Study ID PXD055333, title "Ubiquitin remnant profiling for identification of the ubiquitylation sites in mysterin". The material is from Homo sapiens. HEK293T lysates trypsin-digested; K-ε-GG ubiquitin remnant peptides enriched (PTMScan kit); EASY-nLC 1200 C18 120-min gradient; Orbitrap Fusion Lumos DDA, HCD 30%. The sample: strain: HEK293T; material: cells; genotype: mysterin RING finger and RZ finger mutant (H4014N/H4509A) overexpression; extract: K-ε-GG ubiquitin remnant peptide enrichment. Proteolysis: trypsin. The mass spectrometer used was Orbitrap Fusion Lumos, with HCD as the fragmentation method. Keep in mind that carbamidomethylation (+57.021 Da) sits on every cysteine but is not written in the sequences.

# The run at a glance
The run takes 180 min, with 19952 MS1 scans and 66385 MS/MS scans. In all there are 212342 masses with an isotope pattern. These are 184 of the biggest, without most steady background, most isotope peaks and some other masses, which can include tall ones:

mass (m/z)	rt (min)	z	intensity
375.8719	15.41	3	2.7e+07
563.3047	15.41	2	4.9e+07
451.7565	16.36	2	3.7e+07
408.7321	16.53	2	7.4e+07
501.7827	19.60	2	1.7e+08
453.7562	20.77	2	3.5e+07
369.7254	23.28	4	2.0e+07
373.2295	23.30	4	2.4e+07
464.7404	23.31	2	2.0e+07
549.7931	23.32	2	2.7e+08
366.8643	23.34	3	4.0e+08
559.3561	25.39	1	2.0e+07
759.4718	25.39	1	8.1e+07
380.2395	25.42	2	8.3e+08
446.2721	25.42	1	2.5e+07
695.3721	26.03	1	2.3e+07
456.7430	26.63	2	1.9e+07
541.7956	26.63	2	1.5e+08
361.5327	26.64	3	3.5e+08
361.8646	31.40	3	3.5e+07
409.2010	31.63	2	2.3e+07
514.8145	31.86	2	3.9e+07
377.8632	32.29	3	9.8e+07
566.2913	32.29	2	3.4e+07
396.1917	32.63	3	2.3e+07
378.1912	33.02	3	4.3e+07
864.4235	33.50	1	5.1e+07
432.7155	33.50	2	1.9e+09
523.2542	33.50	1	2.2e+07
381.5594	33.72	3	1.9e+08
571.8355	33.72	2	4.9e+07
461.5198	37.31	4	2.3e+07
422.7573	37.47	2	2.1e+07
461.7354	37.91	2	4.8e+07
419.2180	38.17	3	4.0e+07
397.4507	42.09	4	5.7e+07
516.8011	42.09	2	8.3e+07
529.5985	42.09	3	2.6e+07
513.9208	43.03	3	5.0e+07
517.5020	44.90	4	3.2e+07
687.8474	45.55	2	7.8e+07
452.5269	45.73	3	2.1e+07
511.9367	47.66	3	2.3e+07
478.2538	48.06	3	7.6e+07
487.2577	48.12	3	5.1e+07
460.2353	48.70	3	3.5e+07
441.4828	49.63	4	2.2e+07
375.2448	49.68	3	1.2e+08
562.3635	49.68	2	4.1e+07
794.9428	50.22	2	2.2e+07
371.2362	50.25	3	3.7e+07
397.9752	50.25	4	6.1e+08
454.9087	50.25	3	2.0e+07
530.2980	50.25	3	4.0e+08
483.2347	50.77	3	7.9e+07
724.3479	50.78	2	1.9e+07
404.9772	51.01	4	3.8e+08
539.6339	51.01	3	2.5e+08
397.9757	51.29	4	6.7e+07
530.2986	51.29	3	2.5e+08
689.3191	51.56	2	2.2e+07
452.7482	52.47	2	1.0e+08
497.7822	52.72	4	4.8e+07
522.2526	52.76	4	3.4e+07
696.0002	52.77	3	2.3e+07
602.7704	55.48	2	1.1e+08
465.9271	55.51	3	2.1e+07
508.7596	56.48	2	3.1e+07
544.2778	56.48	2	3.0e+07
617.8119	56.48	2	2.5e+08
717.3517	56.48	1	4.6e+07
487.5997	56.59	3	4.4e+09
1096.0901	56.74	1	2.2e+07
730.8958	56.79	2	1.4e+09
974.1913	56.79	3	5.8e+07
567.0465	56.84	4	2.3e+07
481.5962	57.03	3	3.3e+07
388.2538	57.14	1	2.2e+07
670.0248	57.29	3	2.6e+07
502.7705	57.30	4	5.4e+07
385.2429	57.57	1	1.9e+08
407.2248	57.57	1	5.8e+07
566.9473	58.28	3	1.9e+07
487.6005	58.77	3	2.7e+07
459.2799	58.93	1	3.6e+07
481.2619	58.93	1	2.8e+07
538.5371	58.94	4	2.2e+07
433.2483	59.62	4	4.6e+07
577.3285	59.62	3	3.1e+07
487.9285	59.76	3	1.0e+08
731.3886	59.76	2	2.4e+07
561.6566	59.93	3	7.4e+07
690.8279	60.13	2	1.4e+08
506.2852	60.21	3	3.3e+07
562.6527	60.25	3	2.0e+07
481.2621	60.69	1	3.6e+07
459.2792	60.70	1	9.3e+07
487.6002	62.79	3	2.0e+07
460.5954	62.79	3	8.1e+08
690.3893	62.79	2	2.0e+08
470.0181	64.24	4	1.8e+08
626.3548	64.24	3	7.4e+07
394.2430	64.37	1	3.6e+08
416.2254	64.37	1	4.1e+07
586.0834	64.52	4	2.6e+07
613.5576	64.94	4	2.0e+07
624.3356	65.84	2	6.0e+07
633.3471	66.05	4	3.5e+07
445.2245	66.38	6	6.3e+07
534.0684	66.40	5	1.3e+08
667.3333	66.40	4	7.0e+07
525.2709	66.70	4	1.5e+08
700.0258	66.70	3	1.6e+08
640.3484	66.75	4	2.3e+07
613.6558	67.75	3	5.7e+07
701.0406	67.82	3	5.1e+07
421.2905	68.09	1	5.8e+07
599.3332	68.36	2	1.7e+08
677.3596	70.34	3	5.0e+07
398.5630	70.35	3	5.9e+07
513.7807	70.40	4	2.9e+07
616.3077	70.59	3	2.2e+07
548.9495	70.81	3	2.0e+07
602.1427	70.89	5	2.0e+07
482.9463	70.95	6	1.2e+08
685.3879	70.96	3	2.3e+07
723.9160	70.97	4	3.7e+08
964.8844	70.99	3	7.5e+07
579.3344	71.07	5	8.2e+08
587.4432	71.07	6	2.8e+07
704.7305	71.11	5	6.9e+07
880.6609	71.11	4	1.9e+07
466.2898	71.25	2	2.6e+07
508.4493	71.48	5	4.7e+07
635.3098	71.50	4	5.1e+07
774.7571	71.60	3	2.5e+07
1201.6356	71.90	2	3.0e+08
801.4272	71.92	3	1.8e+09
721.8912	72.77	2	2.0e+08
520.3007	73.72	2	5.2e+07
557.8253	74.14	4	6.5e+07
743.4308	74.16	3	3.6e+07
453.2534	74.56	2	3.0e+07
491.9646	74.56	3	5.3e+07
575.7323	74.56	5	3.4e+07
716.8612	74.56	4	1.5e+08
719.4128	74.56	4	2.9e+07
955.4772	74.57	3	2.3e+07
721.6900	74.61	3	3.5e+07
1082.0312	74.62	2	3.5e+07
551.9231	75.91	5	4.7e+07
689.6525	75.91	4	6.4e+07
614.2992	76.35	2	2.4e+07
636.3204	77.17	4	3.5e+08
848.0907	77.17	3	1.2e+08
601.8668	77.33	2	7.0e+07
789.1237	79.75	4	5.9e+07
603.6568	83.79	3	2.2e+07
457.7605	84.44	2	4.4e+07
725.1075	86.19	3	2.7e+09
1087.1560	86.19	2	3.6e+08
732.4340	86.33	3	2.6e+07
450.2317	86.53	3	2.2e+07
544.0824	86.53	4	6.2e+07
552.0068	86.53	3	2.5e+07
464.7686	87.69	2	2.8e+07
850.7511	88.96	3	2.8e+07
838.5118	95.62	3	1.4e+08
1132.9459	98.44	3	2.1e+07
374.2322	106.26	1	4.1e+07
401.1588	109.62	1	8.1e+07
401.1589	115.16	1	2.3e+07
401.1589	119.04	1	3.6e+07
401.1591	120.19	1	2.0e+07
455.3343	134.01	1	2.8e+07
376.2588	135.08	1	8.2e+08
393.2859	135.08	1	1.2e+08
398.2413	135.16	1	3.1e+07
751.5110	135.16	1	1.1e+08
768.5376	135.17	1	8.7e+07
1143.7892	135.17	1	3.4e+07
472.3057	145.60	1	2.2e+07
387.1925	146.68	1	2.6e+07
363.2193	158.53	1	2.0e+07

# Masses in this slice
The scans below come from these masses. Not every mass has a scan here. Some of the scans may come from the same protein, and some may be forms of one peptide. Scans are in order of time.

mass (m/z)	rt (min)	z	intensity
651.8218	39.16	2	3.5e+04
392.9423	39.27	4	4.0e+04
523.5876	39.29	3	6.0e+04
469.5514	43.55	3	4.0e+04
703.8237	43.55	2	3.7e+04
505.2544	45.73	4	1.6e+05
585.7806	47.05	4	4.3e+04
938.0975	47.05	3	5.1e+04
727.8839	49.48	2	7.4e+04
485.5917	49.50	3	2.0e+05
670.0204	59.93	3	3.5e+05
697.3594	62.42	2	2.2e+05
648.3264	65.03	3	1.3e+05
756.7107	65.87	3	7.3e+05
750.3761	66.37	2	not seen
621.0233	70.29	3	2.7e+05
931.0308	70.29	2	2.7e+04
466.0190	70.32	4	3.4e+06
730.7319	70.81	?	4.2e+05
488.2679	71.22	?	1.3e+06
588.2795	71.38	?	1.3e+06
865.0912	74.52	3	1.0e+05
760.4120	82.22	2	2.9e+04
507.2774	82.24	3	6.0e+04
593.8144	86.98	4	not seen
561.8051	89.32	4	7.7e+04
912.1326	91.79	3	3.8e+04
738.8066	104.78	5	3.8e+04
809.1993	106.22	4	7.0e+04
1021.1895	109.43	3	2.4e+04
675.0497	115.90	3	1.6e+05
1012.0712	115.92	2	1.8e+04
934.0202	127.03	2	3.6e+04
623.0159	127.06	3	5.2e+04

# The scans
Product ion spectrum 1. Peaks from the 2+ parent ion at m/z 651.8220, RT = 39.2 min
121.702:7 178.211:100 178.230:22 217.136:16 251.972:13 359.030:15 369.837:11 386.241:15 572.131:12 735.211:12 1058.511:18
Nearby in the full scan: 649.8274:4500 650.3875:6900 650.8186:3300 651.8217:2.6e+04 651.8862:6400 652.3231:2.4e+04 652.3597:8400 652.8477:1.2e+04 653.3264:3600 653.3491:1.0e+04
Peak labels:
- y4, 386.241
- y9, 1058.511
- a2, 217.136
Putative IDs:
#1 LMGEDEK(gg)PAAK [0.60]

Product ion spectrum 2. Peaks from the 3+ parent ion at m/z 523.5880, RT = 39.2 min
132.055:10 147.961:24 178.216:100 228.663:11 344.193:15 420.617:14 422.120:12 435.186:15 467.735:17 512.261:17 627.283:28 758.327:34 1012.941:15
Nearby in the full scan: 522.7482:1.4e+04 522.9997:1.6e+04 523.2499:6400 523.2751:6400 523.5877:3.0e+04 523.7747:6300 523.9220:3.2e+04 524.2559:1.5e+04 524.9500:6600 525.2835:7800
Peak labels:
- y4, 512.261
- y5, 627.283
- y6, 758.327
- b2, 344.193
- y7-NH3++, 435.186
Putative IDs:
#1 TK(gg)EPIQMDAEHR [0.90]

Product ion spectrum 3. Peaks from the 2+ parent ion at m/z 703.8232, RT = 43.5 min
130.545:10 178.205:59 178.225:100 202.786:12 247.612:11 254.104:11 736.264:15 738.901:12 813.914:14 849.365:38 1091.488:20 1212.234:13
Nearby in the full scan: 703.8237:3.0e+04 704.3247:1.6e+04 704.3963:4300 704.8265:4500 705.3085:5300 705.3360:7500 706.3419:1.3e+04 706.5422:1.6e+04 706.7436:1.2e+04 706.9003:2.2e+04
Peak labels:
- y6, 736.264
- y7, 849.365
- y8, 1091.488
Putative IDs:
#1 DSIK(gg)LDDDSER [0.90]

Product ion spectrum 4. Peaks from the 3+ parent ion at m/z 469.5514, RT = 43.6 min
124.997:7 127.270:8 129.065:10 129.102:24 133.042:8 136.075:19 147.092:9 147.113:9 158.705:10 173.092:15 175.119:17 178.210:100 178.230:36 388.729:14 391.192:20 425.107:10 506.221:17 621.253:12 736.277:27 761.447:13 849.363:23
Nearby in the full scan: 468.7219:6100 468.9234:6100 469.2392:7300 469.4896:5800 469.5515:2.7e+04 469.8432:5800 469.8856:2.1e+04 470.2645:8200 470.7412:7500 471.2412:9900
Peak labels:
- y1, 175.119
- y3, 391.192
- y4, 506.221
- y5, 621.253
- y6, 736.277
- y7, 849.363
Putative IDs:
#1 DSIK(gg)LDDDSER [0.99]

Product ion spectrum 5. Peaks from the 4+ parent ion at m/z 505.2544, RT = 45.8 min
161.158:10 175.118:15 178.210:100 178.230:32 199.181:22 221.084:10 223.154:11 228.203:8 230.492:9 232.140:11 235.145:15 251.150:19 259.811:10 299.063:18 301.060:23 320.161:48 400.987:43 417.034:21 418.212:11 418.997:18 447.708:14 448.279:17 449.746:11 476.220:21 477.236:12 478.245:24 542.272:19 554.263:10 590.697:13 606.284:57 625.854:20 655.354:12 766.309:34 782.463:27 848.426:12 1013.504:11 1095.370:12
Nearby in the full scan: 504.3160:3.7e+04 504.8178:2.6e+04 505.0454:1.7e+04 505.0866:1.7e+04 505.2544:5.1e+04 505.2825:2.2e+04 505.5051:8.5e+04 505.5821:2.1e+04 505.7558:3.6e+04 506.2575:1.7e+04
Peak labels:
- y1, 175.118
- y4, 478.245
- b2, 251.150
- b4, 542.272
- b5, 655.354
- a2, 223.154
Putative IDs:
#1 HLYQIEKPCK(gg)EAMTR [0.70]
#2 HLYQIEK(gg)PCKEAMTR [0.20]

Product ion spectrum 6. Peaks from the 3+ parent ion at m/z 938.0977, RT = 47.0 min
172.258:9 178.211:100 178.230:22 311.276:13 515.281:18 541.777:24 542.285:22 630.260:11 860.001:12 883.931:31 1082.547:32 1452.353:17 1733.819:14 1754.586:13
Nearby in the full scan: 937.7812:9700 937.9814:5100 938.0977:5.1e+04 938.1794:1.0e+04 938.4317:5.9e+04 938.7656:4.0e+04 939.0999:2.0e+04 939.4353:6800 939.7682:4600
Peak labels:
- y5, 515.281
- y11, 1082.547
- y11++, 541.777
- y16++, 883.931
Putative IDs:
#1 AEGAATEEEGTPK(gg)ESEPQAAAEPAEAK [0.60]

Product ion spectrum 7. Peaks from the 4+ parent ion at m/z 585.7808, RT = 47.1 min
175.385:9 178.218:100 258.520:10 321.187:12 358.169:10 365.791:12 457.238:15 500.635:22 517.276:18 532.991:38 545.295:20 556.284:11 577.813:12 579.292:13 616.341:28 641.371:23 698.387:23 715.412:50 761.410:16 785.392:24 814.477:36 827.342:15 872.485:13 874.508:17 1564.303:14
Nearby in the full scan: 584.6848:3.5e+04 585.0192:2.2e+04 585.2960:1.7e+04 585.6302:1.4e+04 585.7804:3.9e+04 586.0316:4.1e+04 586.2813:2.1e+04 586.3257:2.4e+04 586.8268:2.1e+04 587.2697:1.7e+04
Peak labels:
- y5, 641.371
- y5++, 321.187
- y6, 698.387
- b5, 579.292
Putative IDs:
#1 HLQEASATDGK(gg)GDSMGPLQQR [0.60]

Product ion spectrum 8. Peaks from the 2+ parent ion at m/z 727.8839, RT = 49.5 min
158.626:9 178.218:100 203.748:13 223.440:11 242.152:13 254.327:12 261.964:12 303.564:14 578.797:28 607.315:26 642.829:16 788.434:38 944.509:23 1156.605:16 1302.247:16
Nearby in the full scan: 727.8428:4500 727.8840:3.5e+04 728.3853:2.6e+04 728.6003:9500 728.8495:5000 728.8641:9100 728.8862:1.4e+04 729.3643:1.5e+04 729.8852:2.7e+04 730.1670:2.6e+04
Peak labels:
- y5, 788.434
- y7, 944.509
- y9, 1156.605
- y9++, 578.797
- y10++, 607.315
- y11++, 642.829
- b3, 242.152
Putative IDs:
#1 LGAGPDGVEEIK(gg)R [0.90]

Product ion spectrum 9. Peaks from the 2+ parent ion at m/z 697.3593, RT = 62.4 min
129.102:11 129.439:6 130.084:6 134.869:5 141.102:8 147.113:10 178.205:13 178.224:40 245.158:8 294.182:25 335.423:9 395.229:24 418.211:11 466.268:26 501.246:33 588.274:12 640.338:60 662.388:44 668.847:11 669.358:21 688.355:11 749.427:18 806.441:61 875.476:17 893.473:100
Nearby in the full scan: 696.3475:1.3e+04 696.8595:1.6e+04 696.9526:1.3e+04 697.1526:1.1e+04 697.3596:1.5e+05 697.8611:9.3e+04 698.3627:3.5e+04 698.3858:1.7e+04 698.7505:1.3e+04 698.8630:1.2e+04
Peak labels:
- y1, 147.113
- y2, 294.182
- y3, 395.229
- y4, 466.268
- y6, 662.388
- y7, 749.427
- y8, 806.441
- y9, 893.473
- b3, 501.246
- b4, 588.274
- y1-H2O, 129.102
- y1-NH3, 130.084
- precursor-H2O++, 688.355
Putative IDs:
#1 (pyro)-QFK(gg)SGSPVATFK [0.99]

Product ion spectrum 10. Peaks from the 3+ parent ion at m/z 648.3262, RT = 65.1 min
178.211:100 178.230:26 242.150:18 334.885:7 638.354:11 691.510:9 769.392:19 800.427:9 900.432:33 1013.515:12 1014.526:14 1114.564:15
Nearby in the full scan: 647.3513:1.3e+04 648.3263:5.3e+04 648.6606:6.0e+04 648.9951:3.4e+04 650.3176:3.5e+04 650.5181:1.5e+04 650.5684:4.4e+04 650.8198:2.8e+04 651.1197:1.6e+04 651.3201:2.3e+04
Peak labels:
- y5, 638.354
- y6, 769.392
- y7, 900.432
- y8, 1013.515
- y9, 1114.564
- b2, 242.150
- y8 isotope, 1014.526
Putative IDs:
#1 IQESEK(gg)TLMMNTLYK [0.90]

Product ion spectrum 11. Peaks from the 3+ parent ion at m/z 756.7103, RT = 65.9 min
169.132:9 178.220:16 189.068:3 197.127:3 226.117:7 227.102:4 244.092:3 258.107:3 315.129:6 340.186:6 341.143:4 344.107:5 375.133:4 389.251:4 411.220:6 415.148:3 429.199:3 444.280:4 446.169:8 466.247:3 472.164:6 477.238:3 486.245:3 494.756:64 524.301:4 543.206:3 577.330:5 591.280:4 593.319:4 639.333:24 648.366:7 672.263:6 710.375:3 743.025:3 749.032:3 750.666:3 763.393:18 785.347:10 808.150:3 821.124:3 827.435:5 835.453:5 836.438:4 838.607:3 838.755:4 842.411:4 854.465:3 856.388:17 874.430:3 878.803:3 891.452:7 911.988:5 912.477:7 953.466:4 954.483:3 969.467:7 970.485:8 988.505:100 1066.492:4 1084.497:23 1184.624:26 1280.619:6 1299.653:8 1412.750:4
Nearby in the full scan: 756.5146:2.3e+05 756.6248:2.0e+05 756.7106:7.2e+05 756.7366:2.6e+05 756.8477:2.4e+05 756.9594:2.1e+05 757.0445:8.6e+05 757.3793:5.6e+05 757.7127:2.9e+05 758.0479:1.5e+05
Peak labels:
- y2, 389.251
- y4, 577.330
- y5, 648.366
- y6, 763.393
- y7, 891.452
- y8, 988.505
- y8++, 494.756
- y10, 1184.624
- y11, 1299.653
- y16++, 911.988
- b2, 189.068
- b4, 375.133
- b5, 446.169
- b7, 672.263
- b8, 785.347
- b9, 856.388
- b10, 969.467
- b11, 1084.497
- b13, 1280.619
- y7-NH3, 874.430
- y8-NH3++, 486.245
- b11-H2O, 1066.492
- PV-CO internal, 169.132
- PV internal, 197.127
- PQ internal, 226.117
- PE internal, 227.102
- QD internal, 244.092
- GEA internal, 258.107
- QDA internal, 315.129
- PEL internal, 340.186
- PQD internal, 341.143
- APEL internal, 411.220
- PELALD internal, 639.333
Putative IDs:
#1 MGGEAPELALDPVPQDASTK(gg)K [0.98]

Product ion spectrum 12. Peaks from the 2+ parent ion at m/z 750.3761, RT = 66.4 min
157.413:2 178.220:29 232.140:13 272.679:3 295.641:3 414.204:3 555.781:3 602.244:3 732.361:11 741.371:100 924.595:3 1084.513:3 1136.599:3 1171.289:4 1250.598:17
Peak labels: no ion series assigned
Putative IDs: unknown

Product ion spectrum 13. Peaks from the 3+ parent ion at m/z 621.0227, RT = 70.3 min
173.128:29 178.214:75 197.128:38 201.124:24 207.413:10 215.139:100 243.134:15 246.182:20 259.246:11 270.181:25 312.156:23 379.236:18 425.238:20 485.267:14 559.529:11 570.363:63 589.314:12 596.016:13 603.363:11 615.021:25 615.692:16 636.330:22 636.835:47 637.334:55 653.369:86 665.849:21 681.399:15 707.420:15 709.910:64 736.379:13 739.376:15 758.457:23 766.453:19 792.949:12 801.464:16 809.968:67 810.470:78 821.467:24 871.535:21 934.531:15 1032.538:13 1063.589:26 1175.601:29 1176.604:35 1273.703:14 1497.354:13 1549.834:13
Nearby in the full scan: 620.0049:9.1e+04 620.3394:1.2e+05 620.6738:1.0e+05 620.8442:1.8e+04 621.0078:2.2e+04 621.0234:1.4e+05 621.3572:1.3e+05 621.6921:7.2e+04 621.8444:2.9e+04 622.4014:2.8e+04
Peak labels:
- y2, 246.182
- y5, 570.363
- y6, 707.420
- y7, 821.467
- y9, 1063.589
- y10++, 653.369
- y11++, 709.910
- y12++, 766.453
- y13++, 809.968
- b2, 243.134
- y13-NH3++, 801.464
- b3-H2O, 312.156
- b4-H2O, 425.238
- b10-H2O, 1273.703
- a2, 215.139
- precursor-H2O+++, 615.021
- IS-CO internal, 173.128
- IS internal, 201.124
- y13++ isotope, 810.470
Putative IDs:
#1 EISLLK(gg)ELNHPNIVK [0.99]

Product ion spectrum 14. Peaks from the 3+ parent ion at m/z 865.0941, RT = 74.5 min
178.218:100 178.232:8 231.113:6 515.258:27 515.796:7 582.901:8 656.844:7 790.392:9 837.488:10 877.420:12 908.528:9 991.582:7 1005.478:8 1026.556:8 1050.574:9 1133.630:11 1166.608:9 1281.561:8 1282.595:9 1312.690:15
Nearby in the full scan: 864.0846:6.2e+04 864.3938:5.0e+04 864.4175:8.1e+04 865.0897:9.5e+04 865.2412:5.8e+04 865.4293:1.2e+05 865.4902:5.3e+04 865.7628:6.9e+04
Peak labels:
- y4, 515.258
- y6, 790.392
- y7, 877.420
- y8, 1005.478
- b10, 1312.690
- b10++, 656.844
Putative IDs:
#1 LK(gg)EHLTESLFFEQSFQPENR [0.90]

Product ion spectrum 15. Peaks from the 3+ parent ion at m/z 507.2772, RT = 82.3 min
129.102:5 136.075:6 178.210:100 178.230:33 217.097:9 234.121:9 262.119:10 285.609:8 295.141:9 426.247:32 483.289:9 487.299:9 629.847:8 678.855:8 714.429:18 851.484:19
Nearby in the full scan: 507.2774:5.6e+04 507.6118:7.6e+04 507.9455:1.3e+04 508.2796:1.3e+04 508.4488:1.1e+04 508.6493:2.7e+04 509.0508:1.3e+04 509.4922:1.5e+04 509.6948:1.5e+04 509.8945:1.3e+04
Peak labels:
- y4, 487.299
- y6, 714.429
- y7, 851.484
- y7++, 426.247
- y10++, 629.847
- b2, 262.119
- a2, 234.121
Putative IDs:
#1 FNFFIHNLAQLR [0.90]

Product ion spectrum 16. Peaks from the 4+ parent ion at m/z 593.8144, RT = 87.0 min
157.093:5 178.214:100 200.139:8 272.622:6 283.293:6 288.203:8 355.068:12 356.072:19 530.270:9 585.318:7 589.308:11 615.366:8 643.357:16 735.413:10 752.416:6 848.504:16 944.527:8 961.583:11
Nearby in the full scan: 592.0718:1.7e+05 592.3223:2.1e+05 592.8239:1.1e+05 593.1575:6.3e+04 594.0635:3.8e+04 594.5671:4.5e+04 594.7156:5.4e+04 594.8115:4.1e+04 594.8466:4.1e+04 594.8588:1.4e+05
Peak labels:
- y2, 288.203
- y4, 589.308
- y6, 944.527
- b4, 530.270
- b5, 643.357
Putative IDs:
#1 REPFLLSGGDDGALK(gg)IWDLR [0.90]

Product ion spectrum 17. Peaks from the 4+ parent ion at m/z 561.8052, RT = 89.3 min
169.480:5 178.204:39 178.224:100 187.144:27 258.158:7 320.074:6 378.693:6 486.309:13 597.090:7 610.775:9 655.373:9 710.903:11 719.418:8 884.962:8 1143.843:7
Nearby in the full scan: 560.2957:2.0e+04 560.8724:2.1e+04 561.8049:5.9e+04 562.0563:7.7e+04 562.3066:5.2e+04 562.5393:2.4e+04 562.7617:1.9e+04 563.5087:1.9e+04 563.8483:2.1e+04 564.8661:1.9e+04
Peak labels: no ion series assigned
Putative IDs: unknown

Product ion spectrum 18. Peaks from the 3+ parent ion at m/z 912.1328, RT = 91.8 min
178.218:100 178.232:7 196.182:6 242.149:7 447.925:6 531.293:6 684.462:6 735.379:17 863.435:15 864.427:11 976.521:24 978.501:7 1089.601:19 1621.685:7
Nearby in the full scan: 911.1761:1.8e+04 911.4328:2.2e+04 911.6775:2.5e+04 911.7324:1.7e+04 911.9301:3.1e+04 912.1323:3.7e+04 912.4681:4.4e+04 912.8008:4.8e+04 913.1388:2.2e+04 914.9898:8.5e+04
Peak labels:
- y4, 531.293
- y6, 735.379
- y7, 863.435
- y8, 976.521
- y9, 1089.601
- GAL internal, 242.149
Putative IDs:
#1 GGGPTSSEQIM(ox)K(gg)TGALLLQGFIQDR [0.60]

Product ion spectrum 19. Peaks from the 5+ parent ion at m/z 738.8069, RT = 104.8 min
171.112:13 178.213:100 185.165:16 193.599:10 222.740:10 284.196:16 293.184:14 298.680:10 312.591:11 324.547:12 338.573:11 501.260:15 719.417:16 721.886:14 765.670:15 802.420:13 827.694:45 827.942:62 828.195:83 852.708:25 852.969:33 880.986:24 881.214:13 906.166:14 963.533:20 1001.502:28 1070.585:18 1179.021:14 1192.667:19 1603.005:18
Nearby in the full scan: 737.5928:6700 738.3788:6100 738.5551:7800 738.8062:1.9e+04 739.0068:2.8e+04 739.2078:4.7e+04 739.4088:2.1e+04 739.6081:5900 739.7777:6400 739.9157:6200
Peak labels:
- y8, 1001.502
- y8++, 501.260
- y23+++, 906.166
- b2, 171.112
- b3, 284.196
Putative IDs:
#1 VALVTFNSAAHNKPSLIRDLLDTVLPHLYNETK [0.60]

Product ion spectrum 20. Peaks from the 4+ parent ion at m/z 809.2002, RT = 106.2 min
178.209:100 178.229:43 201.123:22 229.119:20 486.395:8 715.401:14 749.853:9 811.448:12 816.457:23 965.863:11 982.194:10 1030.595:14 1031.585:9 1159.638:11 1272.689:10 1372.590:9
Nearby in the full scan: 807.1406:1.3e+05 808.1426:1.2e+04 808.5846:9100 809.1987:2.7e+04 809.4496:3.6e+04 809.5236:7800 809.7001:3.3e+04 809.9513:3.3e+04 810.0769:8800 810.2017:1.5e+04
Peak labels:
- y6, 715.401
- y7, 816.457
- y9, 1030.595
- y10, 1159.638
- b2, 229.119
- a2, 201.123
Putative IDs:
#1 EVLPALENNKEQIQK(gg)IIETLTQQLQAK [0.30]
#2 EVLPALENNK(gg)EQIQKIIETLTQQLQAK [0.30]

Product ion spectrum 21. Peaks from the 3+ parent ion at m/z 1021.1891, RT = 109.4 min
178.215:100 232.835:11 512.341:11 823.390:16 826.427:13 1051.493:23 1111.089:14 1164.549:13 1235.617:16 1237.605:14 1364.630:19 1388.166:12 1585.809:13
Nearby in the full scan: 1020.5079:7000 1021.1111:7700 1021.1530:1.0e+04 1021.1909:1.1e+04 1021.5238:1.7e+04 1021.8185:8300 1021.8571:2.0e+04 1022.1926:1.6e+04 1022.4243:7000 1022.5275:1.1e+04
Peak labels:
- y7, 823.390
- y9, 1051.493
- y11, 1235.617
- y12, 1364.630
- b20-H2O++, 1111.089
Putative IDs:
#1 LTSAIAK(gg)QEDVSVQLEALDIMADMLSR [0.60]

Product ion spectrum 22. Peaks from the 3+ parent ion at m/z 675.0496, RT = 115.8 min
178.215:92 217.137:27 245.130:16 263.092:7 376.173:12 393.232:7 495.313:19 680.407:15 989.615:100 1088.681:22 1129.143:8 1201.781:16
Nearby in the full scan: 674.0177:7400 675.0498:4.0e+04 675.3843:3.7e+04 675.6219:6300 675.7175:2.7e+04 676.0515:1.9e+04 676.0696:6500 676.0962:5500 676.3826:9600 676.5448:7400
Peak labels:
- y5, 680.407
- y8, 989.615
- y8++, 495.313
- y9, 1088.681
- y10, 1201.781
- b2, 245.130
- b3, 376.173
- a2, 217.137
Putative IDs:
#1 MLMMMALLVPLVYTIKR [0.90]

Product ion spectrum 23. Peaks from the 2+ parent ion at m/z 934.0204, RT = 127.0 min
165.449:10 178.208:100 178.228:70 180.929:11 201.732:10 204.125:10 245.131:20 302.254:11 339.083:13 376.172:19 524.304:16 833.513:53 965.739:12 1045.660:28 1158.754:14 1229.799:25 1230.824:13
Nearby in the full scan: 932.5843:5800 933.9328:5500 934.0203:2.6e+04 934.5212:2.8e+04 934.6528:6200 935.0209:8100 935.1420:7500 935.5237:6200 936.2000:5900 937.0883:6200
Relative to scan 22, this peptide measures about 156.10 Da lighter. Shared peaks include that scan's b2 and b3. Shifted by that mass: scan 22's y5 to 524.304 (y4 here), y8 to 833.513 (y7 here), y10 to 1045.660 (y9 here).
Peak labels:
- y4, 524.304
- y7, 833.513
- y9, 1045.660
- y10, 1158.754
- y11, 1229.799
- b2, 245.131
- b3, 376.172
Putative IDs:
#1 MLMMMALLVPLVYTIK [0.90]

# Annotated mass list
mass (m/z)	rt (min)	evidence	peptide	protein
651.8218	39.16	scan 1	LMGEDEK(gg)PAAK (uncertain)	PFDN2, if the peptide is right
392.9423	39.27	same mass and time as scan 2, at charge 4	TK(gg)EPIQMDAEHR	HAUS6
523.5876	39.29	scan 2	TK(gg)EPIQMDAEHR	HAUS6
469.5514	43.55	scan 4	DSIK(gg)LDDDSER	CAND1
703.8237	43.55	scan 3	DSIK(gg)LDDDSER	CAND1
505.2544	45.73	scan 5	HLYQIEKPCK(gg)EAMTR (site uncertain)	PIK3C2A
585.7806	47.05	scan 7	HLQEASATDGK(gg)GDSMGPLQQR (uncertain)	GPR107, if the peptide is right
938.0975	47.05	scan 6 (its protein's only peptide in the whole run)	AEGAATEEEGTPK(gg)ESEPQAAAEPAEAK (uncertain)	BASP1, if the peptide is right (rests on one peptide)
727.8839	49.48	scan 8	LGAGPDGVEEIK(gg)R	RPS6KA3
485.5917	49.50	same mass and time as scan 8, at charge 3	LGAGPDGVEEIK(gg)R	RPS6KA3
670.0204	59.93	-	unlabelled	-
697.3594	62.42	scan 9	(pyro)-QFK(gg)SGSPVATFK	GRWD1
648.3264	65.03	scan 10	IQESEK(gg)TLMMNTLYK	LEMD3
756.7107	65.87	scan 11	MGGEAPELALDPVPQDASTK(gg)K	BAX
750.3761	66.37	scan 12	unlabelled	-
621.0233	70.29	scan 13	EISLLK(gg)ELNHPNIVK	CDK2
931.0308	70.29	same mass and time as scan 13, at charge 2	EISLLK(gg)ELNHPNIVK	CDK2
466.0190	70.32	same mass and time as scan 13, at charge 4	EISLLK(gg)ELNHPNIVK	CDK2
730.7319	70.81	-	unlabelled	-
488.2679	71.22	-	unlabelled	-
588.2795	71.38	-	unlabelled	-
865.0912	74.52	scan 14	LK(gg)EHLTESLFFEQSFQPENR	MOSPD1
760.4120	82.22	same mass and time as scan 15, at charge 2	FNFFIHNLAQLR	PIK3C2A
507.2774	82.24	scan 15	FNFFIHNLAQLR	PIK3C2A
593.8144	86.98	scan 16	REPFLLSGGDDGALK(gg)IWDLR	GRWD1
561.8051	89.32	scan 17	unlabelled	-
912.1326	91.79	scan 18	GGGPTSSEQIM(ox)K(gg)TGALLLQGFIQDR (uncertain)	BAX, if the peptide is right
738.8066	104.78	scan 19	VALVTFNSAAHNKPSLIRDLLDTVLPHLYNETK (uncertain)	CAND1, if the peptide is right
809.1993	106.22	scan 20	EVLPALENNKEQIQK(gg)IIETLTQQLQAK (only a guess)	PFDN2, if the peptide is right
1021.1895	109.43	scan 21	LTSAIAK(gg)QEDVSVQLEALDIMADMLSR (uncertain)	CAND1, if the peptide is right
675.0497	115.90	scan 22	MLMMMALLVPLVYTIKR	CYC1
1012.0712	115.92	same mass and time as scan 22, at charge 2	MLMMMALLVPLVYTIKR	CYC1
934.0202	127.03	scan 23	MLMMMALLVPLVYTIK	CYC1
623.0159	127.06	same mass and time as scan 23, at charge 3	MLMMMALLVPLVYTIK	CYC1

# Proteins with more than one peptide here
- Scans 5 and 15: 2 peptides of Phosphatidylinositol 4-phosphate 3-kinase C2 domain-containing subunit alpha (PIK3C2A, O00443). These scans cover residues 533-547 and 1386-1397 of its 1686 residues.
- Scans 9 and 16: 2 peptides of Glutamate-rich WD repeat-containing protein 1 (GRWD1, Q9BQ67). These scans cover residues 319-350 of its 446 residues.
- Scans 22 and 23: 2 peptides of Cytochrome c1, heme protein, mitochondrial (CYC1, P08574). These scans cover residues 292-308 of its 325 residues.